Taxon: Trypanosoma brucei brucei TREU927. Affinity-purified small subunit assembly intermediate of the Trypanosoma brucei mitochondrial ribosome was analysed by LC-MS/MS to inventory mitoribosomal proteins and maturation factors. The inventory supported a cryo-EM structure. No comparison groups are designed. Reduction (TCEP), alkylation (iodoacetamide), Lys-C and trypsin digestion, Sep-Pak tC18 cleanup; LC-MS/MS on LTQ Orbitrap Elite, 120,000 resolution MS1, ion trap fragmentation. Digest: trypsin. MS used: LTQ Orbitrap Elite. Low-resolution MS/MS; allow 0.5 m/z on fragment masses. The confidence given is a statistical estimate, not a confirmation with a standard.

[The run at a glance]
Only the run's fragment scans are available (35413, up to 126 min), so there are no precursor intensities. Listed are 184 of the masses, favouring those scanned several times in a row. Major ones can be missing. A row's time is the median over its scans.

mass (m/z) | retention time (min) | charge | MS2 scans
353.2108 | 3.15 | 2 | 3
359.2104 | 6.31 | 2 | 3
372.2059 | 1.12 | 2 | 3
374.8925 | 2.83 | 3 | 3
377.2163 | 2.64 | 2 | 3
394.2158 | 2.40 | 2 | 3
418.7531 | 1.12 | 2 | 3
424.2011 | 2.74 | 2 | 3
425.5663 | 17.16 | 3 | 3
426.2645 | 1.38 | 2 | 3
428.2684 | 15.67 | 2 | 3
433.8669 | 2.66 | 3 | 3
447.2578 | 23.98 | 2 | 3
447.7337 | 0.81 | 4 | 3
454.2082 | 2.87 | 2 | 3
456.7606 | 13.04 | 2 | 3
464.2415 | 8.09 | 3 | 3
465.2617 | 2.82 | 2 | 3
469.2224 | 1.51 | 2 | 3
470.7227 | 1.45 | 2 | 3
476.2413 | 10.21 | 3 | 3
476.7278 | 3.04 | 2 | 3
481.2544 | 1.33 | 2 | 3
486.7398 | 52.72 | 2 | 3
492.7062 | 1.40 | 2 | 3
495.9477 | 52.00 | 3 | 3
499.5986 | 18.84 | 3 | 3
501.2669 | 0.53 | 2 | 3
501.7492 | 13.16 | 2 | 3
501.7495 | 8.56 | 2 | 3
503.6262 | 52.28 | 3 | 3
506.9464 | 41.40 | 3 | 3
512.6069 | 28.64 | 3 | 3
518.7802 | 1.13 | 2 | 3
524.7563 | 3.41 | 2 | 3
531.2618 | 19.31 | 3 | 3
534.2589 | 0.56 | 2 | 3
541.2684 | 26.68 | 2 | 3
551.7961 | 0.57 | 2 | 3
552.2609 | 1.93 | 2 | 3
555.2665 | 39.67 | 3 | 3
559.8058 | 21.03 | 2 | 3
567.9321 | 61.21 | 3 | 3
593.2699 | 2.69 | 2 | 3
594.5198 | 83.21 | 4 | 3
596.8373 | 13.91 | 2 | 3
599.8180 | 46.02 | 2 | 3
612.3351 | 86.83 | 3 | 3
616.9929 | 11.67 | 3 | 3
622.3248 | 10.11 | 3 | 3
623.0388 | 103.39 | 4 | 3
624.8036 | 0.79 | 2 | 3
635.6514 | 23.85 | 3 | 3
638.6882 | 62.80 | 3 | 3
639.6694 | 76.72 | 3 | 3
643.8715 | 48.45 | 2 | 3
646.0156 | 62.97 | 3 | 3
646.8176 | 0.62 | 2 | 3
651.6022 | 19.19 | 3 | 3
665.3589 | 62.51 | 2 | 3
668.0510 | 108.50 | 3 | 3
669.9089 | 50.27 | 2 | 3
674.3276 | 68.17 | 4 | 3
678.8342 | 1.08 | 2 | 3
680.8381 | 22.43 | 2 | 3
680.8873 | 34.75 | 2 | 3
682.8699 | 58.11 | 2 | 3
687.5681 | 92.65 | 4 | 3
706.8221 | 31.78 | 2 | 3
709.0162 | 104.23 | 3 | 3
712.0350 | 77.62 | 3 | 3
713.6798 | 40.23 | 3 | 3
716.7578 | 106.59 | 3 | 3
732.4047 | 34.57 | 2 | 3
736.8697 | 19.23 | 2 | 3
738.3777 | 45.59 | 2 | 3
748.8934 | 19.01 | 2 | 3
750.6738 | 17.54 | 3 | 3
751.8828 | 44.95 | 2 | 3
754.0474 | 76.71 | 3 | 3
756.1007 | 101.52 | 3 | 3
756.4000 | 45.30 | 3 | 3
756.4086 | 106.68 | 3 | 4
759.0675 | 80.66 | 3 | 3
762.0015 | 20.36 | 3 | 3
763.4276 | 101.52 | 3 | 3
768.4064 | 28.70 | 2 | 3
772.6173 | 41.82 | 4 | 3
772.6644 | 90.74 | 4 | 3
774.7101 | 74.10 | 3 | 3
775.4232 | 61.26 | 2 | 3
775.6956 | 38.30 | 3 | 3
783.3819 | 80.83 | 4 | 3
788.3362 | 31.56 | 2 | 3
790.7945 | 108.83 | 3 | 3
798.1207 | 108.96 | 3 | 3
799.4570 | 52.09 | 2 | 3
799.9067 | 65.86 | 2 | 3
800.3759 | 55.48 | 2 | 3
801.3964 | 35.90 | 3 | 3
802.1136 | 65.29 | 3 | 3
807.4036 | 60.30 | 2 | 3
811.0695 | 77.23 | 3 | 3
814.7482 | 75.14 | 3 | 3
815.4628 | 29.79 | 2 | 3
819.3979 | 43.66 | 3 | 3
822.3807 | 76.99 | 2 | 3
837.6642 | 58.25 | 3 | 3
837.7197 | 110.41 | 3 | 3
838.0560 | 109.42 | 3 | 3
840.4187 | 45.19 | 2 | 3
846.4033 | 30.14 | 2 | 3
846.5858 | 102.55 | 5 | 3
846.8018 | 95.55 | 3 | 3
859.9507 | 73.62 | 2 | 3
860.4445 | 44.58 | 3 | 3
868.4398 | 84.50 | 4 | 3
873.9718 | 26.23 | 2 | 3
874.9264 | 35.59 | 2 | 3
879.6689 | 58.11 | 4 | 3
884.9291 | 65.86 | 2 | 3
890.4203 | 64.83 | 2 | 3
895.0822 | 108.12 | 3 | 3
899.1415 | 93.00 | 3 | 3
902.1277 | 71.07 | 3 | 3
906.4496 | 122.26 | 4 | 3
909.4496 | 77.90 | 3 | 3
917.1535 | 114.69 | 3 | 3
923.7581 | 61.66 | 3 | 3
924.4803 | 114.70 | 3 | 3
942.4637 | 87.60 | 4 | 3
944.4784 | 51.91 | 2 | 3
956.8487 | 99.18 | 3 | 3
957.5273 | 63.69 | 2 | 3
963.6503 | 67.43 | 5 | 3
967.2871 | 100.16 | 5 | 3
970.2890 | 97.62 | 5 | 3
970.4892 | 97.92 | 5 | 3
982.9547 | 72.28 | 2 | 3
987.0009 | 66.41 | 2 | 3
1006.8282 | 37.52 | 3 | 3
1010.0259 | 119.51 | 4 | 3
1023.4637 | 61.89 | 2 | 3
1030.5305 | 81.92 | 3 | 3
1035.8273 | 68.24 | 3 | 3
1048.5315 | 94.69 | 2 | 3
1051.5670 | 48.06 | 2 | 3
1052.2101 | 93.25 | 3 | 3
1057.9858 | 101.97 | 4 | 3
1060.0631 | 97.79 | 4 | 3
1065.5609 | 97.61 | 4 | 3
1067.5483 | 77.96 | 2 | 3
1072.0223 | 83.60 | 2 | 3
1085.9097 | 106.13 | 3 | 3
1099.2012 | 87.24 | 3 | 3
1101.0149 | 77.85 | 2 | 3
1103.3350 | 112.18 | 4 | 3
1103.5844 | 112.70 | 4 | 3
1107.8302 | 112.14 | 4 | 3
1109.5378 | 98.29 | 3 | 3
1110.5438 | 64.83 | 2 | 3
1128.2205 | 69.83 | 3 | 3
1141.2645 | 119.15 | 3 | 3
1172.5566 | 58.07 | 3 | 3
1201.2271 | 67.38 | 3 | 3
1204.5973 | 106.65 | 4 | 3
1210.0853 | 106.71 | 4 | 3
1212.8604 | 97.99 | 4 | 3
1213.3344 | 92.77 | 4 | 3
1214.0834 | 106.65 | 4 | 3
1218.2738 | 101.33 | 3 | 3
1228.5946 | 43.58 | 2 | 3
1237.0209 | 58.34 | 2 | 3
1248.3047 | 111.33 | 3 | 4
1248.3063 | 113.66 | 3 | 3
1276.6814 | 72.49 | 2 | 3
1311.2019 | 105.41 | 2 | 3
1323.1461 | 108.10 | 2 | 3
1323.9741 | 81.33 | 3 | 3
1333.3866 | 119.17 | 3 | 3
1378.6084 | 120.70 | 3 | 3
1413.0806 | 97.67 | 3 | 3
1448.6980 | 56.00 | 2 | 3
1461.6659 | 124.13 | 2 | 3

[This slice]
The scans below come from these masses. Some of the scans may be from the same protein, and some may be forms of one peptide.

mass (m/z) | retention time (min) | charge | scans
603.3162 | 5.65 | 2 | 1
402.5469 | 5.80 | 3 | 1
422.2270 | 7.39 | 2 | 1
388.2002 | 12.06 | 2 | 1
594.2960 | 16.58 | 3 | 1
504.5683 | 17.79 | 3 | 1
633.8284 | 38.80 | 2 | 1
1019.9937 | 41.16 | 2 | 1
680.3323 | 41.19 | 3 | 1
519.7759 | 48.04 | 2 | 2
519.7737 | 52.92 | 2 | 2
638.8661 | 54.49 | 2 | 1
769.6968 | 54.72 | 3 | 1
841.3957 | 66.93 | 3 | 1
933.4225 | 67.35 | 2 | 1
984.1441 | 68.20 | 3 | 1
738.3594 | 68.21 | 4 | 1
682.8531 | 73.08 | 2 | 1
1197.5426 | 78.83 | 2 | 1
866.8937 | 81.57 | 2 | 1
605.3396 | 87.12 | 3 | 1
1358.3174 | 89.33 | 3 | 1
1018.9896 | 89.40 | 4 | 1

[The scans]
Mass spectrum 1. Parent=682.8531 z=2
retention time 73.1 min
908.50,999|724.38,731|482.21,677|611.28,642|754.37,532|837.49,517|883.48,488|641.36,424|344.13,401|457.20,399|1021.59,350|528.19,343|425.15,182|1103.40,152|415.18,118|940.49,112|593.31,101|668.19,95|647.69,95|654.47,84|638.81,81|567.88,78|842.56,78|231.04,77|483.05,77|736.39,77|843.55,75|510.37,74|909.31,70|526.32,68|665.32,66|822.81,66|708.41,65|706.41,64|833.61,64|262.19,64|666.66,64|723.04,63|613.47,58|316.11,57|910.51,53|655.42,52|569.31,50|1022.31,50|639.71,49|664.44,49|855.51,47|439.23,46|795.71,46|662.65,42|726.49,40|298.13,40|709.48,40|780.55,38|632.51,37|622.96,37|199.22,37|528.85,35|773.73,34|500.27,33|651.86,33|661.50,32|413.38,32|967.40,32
Matched peaks: y(2) (262.19), y(3) (425.15), y(4) (482.21), y(5) (611.28), y(6) (724.38), y(7) (837.49), y(8) (908.50), y(9) (1021.59), y(10)^2 (567.88), b(2) (231.04), b(3) (344.13), b(4) (457.20), b(5) (528.19), b(6) (641.36), b(7) (754.37), b(8) (883.48), b(9) (940.49), b(10) (1103.40), y(5)-H2O (593.31), y(6)-H2O (706.41), b(4)-H2O (439.23), b(5)-H2O (510.37), b(7)-H2O (736.39), a(3) (316.11), a(5) (500.27), a(8) (855.51), y(4) iso1 (483.05), y(8) iso1 (909.31)
Potential peptides:
  DDIIALIEGYDK | very high

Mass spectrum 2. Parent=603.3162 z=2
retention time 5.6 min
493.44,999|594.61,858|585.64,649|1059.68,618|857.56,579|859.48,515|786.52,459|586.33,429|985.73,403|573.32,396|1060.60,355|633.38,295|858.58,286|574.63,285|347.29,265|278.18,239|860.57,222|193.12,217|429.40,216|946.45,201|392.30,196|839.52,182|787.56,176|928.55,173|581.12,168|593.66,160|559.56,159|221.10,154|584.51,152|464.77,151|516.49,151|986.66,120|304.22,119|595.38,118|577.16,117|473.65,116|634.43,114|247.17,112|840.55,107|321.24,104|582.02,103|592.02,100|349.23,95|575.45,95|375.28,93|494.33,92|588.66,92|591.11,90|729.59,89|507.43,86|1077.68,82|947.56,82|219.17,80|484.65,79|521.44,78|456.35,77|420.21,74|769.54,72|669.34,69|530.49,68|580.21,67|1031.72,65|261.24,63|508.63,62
Matched peaks: y(3) (347.29), y(5) (573.32), y(6) (729.59), y(7) (786.52), y(8) (857.56), y(8)^2 (429.40), y(9) (928.55), y(10) (985.73), y(10)^2 (493.44), b(2) (221.10), b(3) (278.18), b(4) (349.23), b(5) (420.21), b(7) (633.38), b(9) (859.48), b(10) (946.45), b(11) (1059.68), b(11)^2 (530.49), y(7)-NH3 (769.54), y(8)-H2O (839.52), b(3)-NH3 (261.24), b(11)-H2O^2 (521.44), a(2) (193.12), a(4) (321.24), a(5) (392.30), a(11) (1031.72), parent-H2O^2 (594.61), b(7) iso1 (634.43), y(7) iso1 (787.56), y(8) iso1 (858.58), b(9) iso1 (860.57), b(10) iso1 (947.56), y(10) iso1 (986.66), b(11) iso1 (1060.60)
Potential peptides:
  GYGAAGRPESIK | very high

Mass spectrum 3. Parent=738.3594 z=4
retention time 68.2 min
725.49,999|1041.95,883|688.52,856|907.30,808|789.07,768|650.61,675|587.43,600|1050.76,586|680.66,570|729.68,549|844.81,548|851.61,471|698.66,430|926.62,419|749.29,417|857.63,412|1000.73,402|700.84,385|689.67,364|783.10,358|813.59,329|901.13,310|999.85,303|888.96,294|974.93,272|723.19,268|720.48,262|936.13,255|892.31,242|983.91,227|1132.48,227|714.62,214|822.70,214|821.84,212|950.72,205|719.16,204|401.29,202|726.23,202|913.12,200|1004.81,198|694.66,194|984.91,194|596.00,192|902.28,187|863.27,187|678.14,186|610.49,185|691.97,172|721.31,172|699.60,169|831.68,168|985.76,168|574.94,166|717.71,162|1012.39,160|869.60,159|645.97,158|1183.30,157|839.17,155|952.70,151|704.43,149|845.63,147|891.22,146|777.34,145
Matched peaks: y(3) (401.29), y(4) (587.43), y(5) (688.52), y(6) (851.61), y(7) (952.70), y(24)^3 (913.12), b(10)^2 (574.94), b(11)^2 (610.49), b(12)^2 (645.97), b(18)^2 (936.13), b(19)^2 (999.85), b(20)^2 (1050.76), b(20)^3 (700.84), b(21)^2 (1132.48), b(22)^3 (789.07), y(5) iso1 (689.67)
Potential peptides:
  DVMGLKEEMDAAGLHADSQTYTWILR | very high

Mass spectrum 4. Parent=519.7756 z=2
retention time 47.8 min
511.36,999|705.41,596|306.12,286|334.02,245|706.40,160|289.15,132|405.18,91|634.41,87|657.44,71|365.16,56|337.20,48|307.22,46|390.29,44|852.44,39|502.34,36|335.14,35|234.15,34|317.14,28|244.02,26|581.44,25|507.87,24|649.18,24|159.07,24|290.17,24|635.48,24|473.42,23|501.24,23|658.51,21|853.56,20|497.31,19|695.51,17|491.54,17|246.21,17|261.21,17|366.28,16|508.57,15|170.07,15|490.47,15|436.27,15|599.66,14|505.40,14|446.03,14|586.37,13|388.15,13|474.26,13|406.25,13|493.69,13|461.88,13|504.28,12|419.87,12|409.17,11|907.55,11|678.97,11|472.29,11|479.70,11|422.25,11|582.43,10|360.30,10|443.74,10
Matched peaks: y(4) (390.29), y(6) (634.41), y(7) (705.41), y(8) (852.44), b(2) (334.02), b(3) (405.18), b(5) (649.18), a(2) (306.12), b(3) iso1 (406.25), y(6) iso1 (635.48), y(8) iso1 (853.56)
Potential peptides:
  WFALMGSVK | very high

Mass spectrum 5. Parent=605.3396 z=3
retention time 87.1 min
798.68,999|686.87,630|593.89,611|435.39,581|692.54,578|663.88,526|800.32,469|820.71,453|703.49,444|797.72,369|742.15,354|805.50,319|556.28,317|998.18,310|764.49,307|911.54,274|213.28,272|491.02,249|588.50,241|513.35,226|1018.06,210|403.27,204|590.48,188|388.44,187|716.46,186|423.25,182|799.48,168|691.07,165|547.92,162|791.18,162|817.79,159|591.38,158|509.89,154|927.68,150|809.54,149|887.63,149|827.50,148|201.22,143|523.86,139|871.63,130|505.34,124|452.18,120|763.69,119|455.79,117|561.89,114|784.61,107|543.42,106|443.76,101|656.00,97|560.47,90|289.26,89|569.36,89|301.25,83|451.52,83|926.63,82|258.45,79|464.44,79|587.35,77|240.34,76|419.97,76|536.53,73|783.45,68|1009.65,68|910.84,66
Matched peaks: y(3) (435.39), y(5) (692.54), y(6) (805.50), y(13)^2 (800.32), b(7) (797.72), b(8) (910.84), b(8)^2 (455.79), b(9) (1009.65), b(9)^2 (505.34), b(14)^2 (820.71), b(5)-NH3 (536.53)
Potential peptides:
  NTVTHLMIVLQEFLR | low

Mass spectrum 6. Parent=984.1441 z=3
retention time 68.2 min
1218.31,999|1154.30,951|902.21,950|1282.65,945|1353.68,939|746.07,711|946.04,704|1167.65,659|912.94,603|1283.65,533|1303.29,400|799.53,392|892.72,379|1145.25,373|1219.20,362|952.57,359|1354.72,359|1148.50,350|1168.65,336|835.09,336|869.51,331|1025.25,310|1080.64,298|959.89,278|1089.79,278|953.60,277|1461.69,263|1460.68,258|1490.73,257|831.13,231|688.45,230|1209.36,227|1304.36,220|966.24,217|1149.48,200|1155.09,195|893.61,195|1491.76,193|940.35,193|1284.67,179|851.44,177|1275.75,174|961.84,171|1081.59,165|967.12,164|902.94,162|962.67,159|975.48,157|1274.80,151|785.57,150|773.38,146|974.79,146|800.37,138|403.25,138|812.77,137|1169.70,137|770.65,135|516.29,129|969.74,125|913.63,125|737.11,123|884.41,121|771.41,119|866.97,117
Same neutral mass as scan 3, in a different charge state and at about the same time. Recurring here: that scan's y(5), y(6), y(7) and y(24)^3.
Matched peaks: y(5) (688.45), y(6) (851.44), y(7) (952.57), y(8) (1080.64), y(9) (1167.65), y(10) (1282.65), y(11) (1353.68), y(12) (1490.73), y(12)^2 (746.07), y(14)^2 (831.13), y(16)^2 (902.21), y(17)^2 (959.89), y(18)^2 (1025.25), y(19)^2 (1089.79), y(20)^2 (1154.30), y(21)^2 (1218.31), y(22)^2 (1274.80), y(23)^2 (1303.29), y(24)^3 (912.94), y(25)^3 (946.04), b(4) (403.25), b(5) (516.29), b(7) (773.38), b(10) (1148.50), b(14) (1460.68), b(15)^2 (799.53), b(16)^2 (835.09), b(17)^2 (892.72), b(23)^2 (1275.75), b(8)-H2O (884.41), y(7) iso1 (953.60), y(8) iso1 (1081.59), b(10) iso1 (1149.48), y(9) iso1 (1168.65), y(10) iso1 (1283.65), y(11) iso1 (1354.72), b(14) iso1 (1461.69), y(12) iso1 (1491.76)
Potential peptides:
  DVMGLKEEMDAAGLHADSQTYTWILR | very high

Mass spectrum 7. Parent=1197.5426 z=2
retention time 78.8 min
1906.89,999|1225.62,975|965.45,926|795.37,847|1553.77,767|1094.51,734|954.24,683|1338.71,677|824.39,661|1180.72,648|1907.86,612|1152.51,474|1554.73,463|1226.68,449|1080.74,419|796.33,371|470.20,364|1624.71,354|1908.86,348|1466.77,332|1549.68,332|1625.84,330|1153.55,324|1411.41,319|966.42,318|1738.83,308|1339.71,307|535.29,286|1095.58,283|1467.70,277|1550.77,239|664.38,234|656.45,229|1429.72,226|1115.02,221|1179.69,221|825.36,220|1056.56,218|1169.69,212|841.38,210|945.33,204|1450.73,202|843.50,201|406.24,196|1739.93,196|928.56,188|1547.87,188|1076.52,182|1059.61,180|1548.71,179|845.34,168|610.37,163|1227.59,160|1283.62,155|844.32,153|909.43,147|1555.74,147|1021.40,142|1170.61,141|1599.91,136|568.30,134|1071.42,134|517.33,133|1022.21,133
Matched peaks: y(3) (406.24), y(4) (535.29), y(5) (664.38), y(6) (795.37), y(8) (965.45), y(9) (1094.51), y(10) (1225.62), y(11) (1338.71), y(12) (1466.77), y(13) (1553.77), y(14) (1624.71), y(15) (1738.83), y(17) (1906.89), y(17)^2 (954.24), b(6) (656.45), b(8) (841.38), b(9) (928.56), b(10) (1056.56), b(11) (1169.69), b(13) (1429.72), b(15) (1599.91), y(4)-H2O (517.33), y(9)-H2O (1076.52), b(4)-H2O (470.20), b(5)-NH3 (568.30), b(8)-NH3 (824.39), b(12)-NH3 (1283.62), y(6) iso1 (796.33), b(8)-NH3 iso1 (825.36), y(8) iso1 (966.42), y(9) iso1 (1095.58), b(11) iso1 (1170.61), y(10) iso1 (1226.68), y(11) iso1 (1339.71), y(12) iso1 (1467.70), y(13) iso1 (1554.73), y(14) iso1 (1625.84), y(15) iso1 (1739.93), y(17) iso1 (1907.86)
Potential peptides:
  QMIDPANASQIMEGIMEEC(cam)VK | very high

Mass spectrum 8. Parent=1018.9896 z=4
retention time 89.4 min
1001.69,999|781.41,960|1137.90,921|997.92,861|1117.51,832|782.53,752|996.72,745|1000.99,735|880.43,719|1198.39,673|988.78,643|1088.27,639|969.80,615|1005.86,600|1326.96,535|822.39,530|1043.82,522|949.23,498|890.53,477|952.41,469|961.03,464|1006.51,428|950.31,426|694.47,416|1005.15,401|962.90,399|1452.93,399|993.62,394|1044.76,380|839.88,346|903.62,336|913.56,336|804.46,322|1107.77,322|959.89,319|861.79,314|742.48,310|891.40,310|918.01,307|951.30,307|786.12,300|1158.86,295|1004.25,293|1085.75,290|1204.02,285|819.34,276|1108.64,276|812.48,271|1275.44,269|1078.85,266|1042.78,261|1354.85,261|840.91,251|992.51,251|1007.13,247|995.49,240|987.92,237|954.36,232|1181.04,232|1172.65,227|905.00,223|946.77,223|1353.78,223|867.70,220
Matched peaks: no ion series assigned
Potential peptides: no confident match

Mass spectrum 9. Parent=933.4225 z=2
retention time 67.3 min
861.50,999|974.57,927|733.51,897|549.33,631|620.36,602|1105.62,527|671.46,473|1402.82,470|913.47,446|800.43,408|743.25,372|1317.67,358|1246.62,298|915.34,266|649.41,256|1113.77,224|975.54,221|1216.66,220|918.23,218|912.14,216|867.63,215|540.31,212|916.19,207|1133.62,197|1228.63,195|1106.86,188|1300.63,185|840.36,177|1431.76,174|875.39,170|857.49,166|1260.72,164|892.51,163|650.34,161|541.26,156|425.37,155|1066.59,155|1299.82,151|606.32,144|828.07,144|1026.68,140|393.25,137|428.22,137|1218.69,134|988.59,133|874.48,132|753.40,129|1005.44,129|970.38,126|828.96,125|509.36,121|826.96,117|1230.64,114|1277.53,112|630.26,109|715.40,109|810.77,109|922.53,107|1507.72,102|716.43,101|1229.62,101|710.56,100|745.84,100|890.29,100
Matched peaks: y(4) (549.33), y(5) (620.36), y(6) (733.51), y(7) (861.50), y(8) (974.57), y(9) (1105.62), y(10) (1218.69), y(13) (1507.72), b(8) (892.51), b(9) (1005.44), b(10) (1133.62), b(11) (1246.62), b(12) (1317.67), b(13) (1431.76), y(6)-H2O (715.40), b(4)-H2O (428.22), b(6)-H2O (630.26), b(8)-H2O (874.48), b(8)-NH3 (875.39), b(11)-H2O (1228.63), b(12)-NH3 (1300.63), y(8) iso1 (975.54)
Potential peptides:
  ENDSSDLMLQLANEMR | very high

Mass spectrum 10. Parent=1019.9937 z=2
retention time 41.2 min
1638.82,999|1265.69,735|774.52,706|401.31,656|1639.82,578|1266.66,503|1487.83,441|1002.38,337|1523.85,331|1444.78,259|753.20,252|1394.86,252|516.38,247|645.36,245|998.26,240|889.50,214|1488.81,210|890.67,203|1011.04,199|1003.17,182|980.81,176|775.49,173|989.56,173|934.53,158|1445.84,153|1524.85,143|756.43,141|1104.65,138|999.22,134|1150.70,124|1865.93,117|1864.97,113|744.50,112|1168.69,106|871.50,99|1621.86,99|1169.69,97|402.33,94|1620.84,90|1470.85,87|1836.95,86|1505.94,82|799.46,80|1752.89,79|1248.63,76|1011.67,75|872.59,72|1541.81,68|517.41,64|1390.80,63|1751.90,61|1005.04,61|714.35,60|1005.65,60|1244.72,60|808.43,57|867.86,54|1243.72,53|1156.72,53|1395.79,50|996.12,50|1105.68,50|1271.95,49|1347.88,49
Matched peaks: y(3) (401.31), y(4) (516.38), y(5) (645.36), y(6) (774.52), y(7) (889.50), y(12)^2 (753.20), b(10) (1150.70), b(11) (1265.69), b(12) (1394.86), b(13) (1523.85), b(14) (1638.82), b(15) (1751.90), b(16) (1864.97), y(6)-H2O (756.43), y(7)-H2O (871.50), y(9)-NH3 (1156.72), y(10)-NH3 (1243.72), y(11)-NH3 (1390.80), y(12)-NH3 (1487.83), b(11)-NH3 (1248.63), b(14)-H2O (1620.84), b(14)-NH3 (1621.86), a(16) (1836.95), parent-H2O^2 (1011.04), y(3) iso1 (402.33), y(6) iso1 (775.49), b(11) iso1 (1266.66), b(12) iso1 (1395.79), y(12)-NH3 iso1 (1488.81), b(13) iso1 (1524.85), b(14) iso1 (1639.82), b(15) iso1 (1752.89), b(16) iso1 (1865.93)
Potential peptides:
  ATSFQPFSQRDEEDLIR | very high

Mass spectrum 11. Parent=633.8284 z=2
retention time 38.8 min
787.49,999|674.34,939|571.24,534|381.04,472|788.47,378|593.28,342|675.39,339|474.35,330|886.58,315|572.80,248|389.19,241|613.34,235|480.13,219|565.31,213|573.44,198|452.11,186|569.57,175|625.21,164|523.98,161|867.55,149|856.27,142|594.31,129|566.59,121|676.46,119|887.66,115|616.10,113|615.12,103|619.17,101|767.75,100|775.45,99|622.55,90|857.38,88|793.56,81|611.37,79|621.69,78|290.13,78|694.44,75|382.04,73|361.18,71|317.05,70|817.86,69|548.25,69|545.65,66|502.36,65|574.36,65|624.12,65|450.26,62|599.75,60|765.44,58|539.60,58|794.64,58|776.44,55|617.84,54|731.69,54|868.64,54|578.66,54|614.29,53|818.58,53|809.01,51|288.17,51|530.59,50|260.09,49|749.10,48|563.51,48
Matched peaks: y(2) (288.17), y(4) (474.35), y(5) (573.44), y(6) (674.34), y(7) (787.49), y(8) (886.58), y(9)^2 (523.98), b(3) (381.04), b(4) (480.13), b(5) (593.28), b(6) (694.44), b(7) (793.56), b(7)-H2O (775.45), a(4) (452.11), a(5) (565.31), a(7) (765.44), b(3) iso1 (382.04), y(5) iso1 (574.36), b(5) iso1 (594.31), y(6) iso1 (675.39), b(7)-H2O iso1 (776.44), y(7) iso1 (788.47), y(8) iso1 (887.66)
Potential peptides:
  YGC(cam)VITVDALR | very high

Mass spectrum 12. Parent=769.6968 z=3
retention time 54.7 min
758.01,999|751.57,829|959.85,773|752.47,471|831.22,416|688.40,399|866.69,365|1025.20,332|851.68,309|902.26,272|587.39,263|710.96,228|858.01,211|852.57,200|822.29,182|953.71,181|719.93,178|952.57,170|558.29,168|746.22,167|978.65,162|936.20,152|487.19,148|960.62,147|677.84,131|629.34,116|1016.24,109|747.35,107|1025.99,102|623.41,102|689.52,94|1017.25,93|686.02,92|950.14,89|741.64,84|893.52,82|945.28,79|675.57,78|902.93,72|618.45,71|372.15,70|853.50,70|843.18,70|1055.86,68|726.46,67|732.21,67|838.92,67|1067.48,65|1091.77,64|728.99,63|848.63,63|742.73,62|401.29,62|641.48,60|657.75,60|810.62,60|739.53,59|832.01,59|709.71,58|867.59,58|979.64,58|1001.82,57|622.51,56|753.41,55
Compared with scan 3, the neutral mass is about 643.34 Da lighter. Shared peaks include that scan's y(3), y(4), y(5), y(6) and y(7). Moved by the same mass, divided by the ion's charge: that scan's b(20)^2 to 728.99 (b(14)^2 here).
Matched peaks: y(3) (401.29), y(4) (587.39), y(5) (688.40), y(6) (851.68), y(7) (952.57), y(12)^2 (746.22), y(14)^2 (831.22), y(15)^2 (866.69), y(16)^2 (902.26), y(17)^2 (959.85), y(18)^2 (1025.20), b(14)^2 (728.99), y(18)-H2O^2 (1016.24), b(3)-H2O (372.15), b(4)-H2O (487.19), b(5)-H2O (558.29), b(6)-H2O (629.34), b(14)-H2O^2 (719.93), y(11)^2 or y(18)-H2O^3 (677.84), y(5) iso1 (689.52), y(6) iso1 (852.57)
Potential peptides:
  EEMDAAGLHADSQTYTWILR | very high

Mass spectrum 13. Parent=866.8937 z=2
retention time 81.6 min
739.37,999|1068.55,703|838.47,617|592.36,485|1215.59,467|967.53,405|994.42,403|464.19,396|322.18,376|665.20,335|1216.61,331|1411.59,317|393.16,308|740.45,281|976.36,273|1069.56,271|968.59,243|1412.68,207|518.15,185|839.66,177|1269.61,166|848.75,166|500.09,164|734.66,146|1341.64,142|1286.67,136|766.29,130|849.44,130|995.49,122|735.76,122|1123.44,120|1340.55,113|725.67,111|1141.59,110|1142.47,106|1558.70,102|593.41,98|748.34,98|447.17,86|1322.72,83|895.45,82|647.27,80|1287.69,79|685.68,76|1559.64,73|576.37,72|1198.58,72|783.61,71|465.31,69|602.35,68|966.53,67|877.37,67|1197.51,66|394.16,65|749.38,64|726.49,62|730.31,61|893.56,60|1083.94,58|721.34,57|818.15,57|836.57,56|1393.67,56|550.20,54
Matched peaks: y(2) (322.18), y(3) (393.16), y(4) (464.19), y(5) (592.36), y(6) (739.37), y(7) (838.47), y(8) (967.53), y(9) (1068.55), y(10) (1215.59), y(11) (1286.67), b(4) (447.17), b(5) (518.15), b(6) (665.20), b(7) (766.29), b(8) (895.45), b(9) (994.42), b(10) (1141.59), b(12) (1340.55), b(13) (1411.59), b(14) (1558.70), y(6)-H2O (721.34), y(10)-H2O (1197.51), y(10)-NH3 (1198.58), b(5)-H2O (500.09), b(6)-H2O (647.27), b(7)-H2O (748.34), b(8)-H2O (877.37), b(9)-H2O (976.36), b(10)-H2O (1123.44), b(13)-H2O (1393.67), b(11) or y(11)-NH3 (1269.61), y(3) iso1 (394.16), y(4) iso1 (465.31), y(5) iso1 (593.41), y(6) iso1 (740.45), y(7) iso1 (839.66), y(8) iso1 (968.59), b(9) iso1 (995.49), y(9) iso1 (1069.56), y(10) iso1 (1216.61), y(11) iso1 (1287.69), b(13) iso1 (1412.68), b(14) iso1 (1559.64)
Potential peptides:
  DDDTAFTEVFQAAFR | very high

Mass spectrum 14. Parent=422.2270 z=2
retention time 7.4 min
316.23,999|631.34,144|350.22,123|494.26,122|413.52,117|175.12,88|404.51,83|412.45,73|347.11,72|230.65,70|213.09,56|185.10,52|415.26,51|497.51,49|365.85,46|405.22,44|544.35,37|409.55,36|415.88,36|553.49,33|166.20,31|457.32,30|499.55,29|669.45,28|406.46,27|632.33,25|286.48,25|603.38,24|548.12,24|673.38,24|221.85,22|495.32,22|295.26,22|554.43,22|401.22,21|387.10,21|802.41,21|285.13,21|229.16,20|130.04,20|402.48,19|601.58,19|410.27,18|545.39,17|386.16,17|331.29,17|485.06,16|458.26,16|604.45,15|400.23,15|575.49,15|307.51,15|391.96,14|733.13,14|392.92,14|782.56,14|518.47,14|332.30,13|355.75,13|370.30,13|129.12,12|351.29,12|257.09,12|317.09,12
Matched peaks: y(1) (175.12), y(3) (347.11), y(4) (494.26), y(5) (631.34), y(5)^2 (316.23), y(6)^2 (365.85), b(2) (213.09), b(3) (350.22), b(6) (669.45), a(2) (185.10), parent-H2O^2 (413.52), b(3) iso1 (351.29), y(4) iso1 (495.32), y(5) iso1 (632.33)
Potential peptides:
  LVHFGDR | very high

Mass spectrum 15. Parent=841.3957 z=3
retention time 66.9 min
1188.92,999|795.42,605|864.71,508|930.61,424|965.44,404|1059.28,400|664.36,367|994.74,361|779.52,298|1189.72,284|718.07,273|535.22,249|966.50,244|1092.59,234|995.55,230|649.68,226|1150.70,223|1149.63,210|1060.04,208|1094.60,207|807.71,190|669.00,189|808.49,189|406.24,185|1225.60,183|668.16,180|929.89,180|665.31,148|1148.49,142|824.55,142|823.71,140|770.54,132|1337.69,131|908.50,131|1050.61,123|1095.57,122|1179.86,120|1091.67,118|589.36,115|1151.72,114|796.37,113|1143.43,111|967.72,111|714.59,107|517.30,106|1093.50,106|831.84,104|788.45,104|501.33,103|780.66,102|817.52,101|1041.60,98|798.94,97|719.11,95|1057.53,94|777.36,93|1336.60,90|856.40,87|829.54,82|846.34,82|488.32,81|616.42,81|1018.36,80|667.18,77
Compared with scan 7, this peptide measures about 128.09 Da heavier. The peaks in common include that scan's y(3), y(4), y(5), y(6), y(8), y(9) and y(10).
Matched peaks: y(3) (406.24), y(4) (535.22), y(5) (664.36), y(6) (795.42), y(7) (908.50), y(8) (965.44), y(9) (1094.60), y(10) (1225.60), b(4) (501.33), b(5) (616.42), b(12)^2 (649.68), b(14)^2 (779.52), b(16)^2 (864.71), b(18)^2 (994.74), b(19)^2 (1059.28), b(21)^2 (1188.92), y(4)-H2O (517.30), b(14)-H2O^2 (770.54), b(15)-H2O^2 (798.94), y(13)^2 or y(6)-H2O (777.36), y(5) iso1 (665.31), y(6) iso1 (796.37), y(8) iso1 (966.50), y(9) iso1 (1095.57)
Potential peptides:
  KQMIDPANASQIMEGIMEEC(cam)VK | very high

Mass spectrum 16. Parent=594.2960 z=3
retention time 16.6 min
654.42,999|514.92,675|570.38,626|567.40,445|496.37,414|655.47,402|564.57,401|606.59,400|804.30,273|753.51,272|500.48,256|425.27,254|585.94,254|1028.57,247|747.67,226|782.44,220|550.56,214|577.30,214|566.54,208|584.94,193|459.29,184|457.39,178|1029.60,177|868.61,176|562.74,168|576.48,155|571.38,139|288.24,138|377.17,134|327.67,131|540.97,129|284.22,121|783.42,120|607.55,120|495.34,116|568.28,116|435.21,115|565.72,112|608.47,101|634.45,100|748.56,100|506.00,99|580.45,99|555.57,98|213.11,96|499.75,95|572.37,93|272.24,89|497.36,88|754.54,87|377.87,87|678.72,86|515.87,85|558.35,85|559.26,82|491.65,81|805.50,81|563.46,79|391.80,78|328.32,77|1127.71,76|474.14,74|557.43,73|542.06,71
Matched peaks: y(2) (288.24), y(3) (425.27), y(4) (496.37), y(5) (567.40), y(6) (654.42), y(7) (753.51), y(8) (868.61), y(9)^2 (500.48), y(11)^2 (606.59), b(5) (570.38), b(7) (782.44), b(7)^2 (391.80), b(8)^2 (457.39), b(9) (1028.57), b(9)^2 (514.92), b(10) (1127.71), b(10)^2 (564.57), b(12)-H2O^2 (634.45), y(5)^2 or y(8)-H2O^3 (284.22), b(14)^2 or y(14)-H2O^2 (747.67), y(4) iso1 (497.36), y(5) iso1 (568.28), b(5) iso1 (571.38), y(6) iso1 (655.47), y(7) iso1 (754.54), b(7) iso1 (783.42), b(9) iso1 (1029.60)
Potential peptides:
  LRQGDPDMDVSAAHIR | very high

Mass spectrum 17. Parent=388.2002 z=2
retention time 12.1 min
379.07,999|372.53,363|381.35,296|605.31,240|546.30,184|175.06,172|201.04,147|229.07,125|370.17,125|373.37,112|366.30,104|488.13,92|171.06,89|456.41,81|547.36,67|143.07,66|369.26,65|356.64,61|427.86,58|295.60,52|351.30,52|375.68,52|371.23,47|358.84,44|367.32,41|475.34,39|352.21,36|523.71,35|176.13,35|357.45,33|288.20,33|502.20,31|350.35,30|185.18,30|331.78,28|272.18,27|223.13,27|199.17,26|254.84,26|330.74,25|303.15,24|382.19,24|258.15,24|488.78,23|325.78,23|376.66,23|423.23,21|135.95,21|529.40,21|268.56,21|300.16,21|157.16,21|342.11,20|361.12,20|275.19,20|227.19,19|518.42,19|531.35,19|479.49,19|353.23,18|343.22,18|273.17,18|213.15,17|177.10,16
Matched peaks: y(1) (175.06), y(2) (288.20), y(5) (605.31), b(2) (171.06), b(3) (258.15), b(5) (488.13), a(2) (143.07), parent-H2O^2 (379.07)
Potential peptides:
  GLSDDIR | high

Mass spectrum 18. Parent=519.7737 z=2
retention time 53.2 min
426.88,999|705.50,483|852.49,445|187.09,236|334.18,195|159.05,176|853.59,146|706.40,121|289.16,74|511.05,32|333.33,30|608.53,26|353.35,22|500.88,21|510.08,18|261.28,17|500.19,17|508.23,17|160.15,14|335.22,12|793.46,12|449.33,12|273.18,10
Matched peaks: y(2) (333.33), y(4) (608.53), y(5) (705.50), y(5)^2 (353.35), y(6) (852.49), y(6)^2 (426.88), b(2) (187.09), b(3) (334.18), parent-H2O^2 (511.05), immonium W (159.05), y(6) iso1 (853.59)
Potential peptides:
  SVFPFQWK | moderate

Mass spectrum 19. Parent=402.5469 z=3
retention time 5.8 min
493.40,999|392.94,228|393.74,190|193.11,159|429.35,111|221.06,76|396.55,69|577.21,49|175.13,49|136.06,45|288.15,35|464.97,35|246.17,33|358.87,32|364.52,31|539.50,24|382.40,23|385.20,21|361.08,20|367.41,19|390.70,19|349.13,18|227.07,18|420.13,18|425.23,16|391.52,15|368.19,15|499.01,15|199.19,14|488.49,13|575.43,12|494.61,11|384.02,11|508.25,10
Same neutral mass as scan 2, in a different charge state and at about the same time. Recurring here: that scan's b(2), y(8)^2 and y(10)^2.
Matched peaks: y(8)^2 (429.35), y(10)^2 (493.40), b(2) (221.06), a(2) (193.11), immonium Y (136.06)
Potential peptides:
  GYGAAGRPESIK | high

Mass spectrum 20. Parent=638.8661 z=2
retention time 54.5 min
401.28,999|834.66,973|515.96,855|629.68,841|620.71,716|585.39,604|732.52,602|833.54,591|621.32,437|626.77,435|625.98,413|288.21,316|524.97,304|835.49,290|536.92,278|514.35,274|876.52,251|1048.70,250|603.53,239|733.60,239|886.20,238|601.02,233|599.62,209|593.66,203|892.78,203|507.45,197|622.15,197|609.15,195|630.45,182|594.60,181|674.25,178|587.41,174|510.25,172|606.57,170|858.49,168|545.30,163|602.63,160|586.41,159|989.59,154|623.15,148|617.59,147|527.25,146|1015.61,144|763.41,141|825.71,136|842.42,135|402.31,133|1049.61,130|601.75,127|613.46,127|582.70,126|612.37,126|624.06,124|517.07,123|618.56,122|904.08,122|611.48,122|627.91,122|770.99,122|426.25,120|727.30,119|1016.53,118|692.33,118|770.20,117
Matched peaks: y(3) (401.28), y(4) (514.35), y(5) (585.39), y(6) (732.52), y(7) (833.54), y(9) (1048.70), y(9)^2 (524.97), b(5) (545.30), b(6) (692.33), b(7) (763.41), b(8) (876.52), b(9) (989.59), b(4)-H2O (426.25), b(5)-H2O (527.25), b(6)-H2O (674.25), b(8)-H2O (858.49), y(2) or a(3) (288.21), parent-H2O^2 (629.68), y(3) iso1 (402.31), y(5) iso1 (586.41), y(6) iso1 (733.60), y(9) iso1 (1049.61)
Potential peptides:
  LDSQTFAIILR | very high

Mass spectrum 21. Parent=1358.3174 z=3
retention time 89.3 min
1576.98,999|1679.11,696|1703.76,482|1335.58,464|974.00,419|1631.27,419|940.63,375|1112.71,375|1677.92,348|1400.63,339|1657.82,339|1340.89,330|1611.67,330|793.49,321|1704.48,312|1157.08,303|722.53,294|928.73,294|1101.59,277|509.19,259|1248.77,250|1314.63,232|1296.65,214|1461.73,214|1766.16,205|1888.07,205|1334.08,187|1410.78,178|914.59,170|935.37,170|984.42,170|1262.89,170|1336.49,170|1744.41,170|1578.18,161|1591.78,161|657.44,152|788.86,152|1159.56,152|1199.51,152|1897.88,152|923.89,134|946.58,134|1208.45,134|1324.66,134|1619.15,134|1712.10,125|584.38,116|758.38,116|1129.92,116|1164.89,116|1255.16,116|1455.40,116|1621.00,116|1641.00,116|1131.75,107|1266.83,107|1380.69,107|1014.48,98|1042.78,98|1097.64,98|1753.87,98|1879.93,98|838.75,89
Matched peaks: y(7) (793.49), y(15) (1576.98), y(16) (1677.92), y(18) (1897.88), y(22)^2 (1208.45), b(6) (758.38), b(9) (1101.59), b(12) (1400.63), b(14) (1657.82), y(14)-H2O (1461.73), y(18)-H2O^2 (940.63), b(29)-H2O^2 (1631.27), b(31)-H2O^2 (1744.41), b(21)^2 or y(12)-NH3 (1248.77)
Potential peptides:
  HVTC(cam)MEEITAVEQELQEFGYTPDVTGNSILISAYAR as its M+1 isotope | high

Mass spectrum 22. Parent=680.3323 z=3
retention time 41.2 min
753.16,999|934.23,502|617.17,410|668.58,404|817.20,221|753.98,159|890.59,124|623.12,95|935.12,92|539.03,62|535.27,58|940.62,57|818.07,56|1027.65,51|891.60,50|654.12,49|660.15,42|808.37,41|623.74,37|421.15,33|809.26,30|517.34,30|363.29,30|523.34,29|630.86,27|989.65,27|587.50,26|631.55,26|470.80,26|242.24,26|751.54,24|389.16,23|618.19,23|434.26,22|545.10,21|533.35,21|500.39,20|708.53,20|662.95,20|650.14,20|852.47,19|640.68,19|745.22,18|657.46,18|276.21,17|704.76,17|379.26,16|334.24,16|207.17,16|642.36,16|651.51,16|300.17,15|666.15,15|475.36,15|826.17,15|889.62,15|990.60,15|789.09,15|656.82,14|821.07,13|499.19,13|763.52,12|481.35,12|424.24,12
Matched peaks: y(8)^2 (523.34), y(9)^2 (587.50), y(10)^2 (630.86), y(12)^2 (753.16), y(13)^2 (817.20), y(14)^2 (890.59), y(15)^2 (934.23), y(15)^3 (623.12), b(5) (535.27), y(15)-H2O^3 (617.17), b(4)-H2O (389.16)
Potential peptides:
  ATSFQPFSQRDEEDLIR | very high

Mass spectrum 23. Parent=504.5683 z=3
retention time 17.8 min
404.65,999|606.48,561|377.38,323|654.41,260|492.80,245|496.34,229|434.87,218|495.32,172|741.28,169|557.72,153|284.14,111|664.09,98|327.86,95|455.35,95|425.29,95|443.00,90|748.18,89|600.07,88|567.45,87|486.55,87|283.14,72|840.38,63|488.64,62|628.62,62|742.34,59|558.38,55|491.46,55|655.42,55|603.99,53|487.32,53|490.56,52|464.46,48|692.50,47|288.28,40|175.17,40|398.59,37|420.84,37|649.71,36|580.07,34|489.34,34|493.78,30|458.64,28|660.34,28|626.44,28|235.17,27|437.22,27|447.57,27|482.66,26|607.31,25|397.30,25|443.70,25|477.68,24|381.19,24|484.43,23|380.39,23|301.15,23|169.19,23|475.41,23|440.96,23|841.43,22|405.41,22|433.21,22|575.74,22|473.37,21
Compared with scan 16, this peptide measures about 269.18 Da lighter. The peaks in common include that scan's y(2), y(3), y(4), y(5), y(6) and y(11)^2. Moved by the same mass: that scan's b(5) to 301.15 (b(3) here).
Matched peaks: y(1) (175.17), y(2) (288.28), y(3) (425.29), y(4) (496.34), y(5) (567.45), y(6) (654.41), y(6)^2 (327.86), y(7)^2 (377.38), y(8)^2 (434.87), y(10)^2 (557.72), y(11)^2 (606.48), y(11)^3 (404.65), y(12)^2 (664.09), y(12)^3 (443.00), y(13)^2 (692.50), b(3) (301.15), b(3)-H2O (283.14), b(4)-NH3 (381.19), b(5)-H2O (495.32), b(7)-H2O (741.28), b(3)-NH3 or y(5)^2 (284.14), y(6) iso1 (655.42), b(7)-H2O iso1 (742.34)
Potential peptides:
  QGDPDMDVSAAHIR | very high

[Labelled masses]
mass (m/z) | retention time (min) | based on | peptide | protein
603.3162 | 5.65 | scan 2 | GYGAAGRPESIK | 10C8.390
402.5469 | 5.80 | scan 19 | GYGAAGRPESIK | 10C8.390
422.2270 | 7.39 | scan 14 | LVHFGDR | 10C8.390
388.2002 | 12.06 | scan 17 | GLSDDIR | 10C8.390
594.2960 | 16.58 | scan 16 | LRQGDPDMDVSAAHIR | 10C8.390
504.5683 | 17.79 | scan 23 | QGDPDMDVSAAHIR | 10C8.390
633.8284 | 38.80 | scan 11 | YGC(cam)VITVDALR | 10C8.390
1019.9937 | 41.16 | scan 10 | ATSFQPFSQRDEEDLIR | 10C8.390
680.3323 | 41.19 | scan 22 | ATSFQPFSQRDEEDLIR | 10C8.390
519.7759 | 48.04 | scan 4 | WFALMGSVK | 10C8.390
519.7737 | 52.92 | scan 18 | SVFPFQWK (uncertain) | Tb05.45E22.300, if the peptide is right
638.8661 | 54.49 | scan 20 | LDSQTFAIILR | 10C8.390
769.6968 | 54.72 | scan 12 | EEMDAAGLHADSQTYTWILR | 10C8.390
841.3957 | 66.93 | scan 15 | KQMIDPANASQIMEGIMEEC(cam)VK | 10C8.390
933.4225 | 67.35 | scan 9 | ENDSSDLMLQLANEMR | 10C8.390
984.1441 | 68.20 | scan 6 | DVMGLKEEMDAAGLHADSQTYTWILR | 10C8.390
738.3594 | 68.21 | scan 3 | DVMGLKEEMDAAGLHADSQTYTWILR | 10C8.390
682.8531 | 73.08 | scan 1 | DDIIALIEGYDK | 10C8.390
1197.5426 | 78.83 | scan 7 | QMIDPANASQIMEGIMEEC(cam)VK | 10C8.390
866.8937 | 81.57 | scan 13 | DDDTAFTEVFQAAFR | 10C8.390
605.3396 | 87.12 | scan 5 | NTVTHLMIVLQEFLR (only a guess) | 10C8.390, if the peptide is right
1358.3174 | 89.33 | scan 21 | HVTC(cam)MEEITAVEQELQEFGYTPDVTGNSILISAYAR as its M+1 isotope | 10C8.390
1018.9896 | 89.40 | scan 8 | no label | -

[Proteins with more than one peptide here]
- Scans 1, 2, 3, 4, 6, 7, 9, 10, 11, 12, 13, 14, 15, 16, 17, 19, 20, 21, 22 and 23: 17 peptides of Kinetoplast polyadenylation/uridylation factor 1 (10C8.390, Q587F7). These scans cover residues 24-40, 84-105, 125-135, 143-158, 195-206, 255-269, 274-284, 289-331, 352-367, 372-383, 393-399 and 407-441 of its 1003 residues. Scan 5 may belong here too.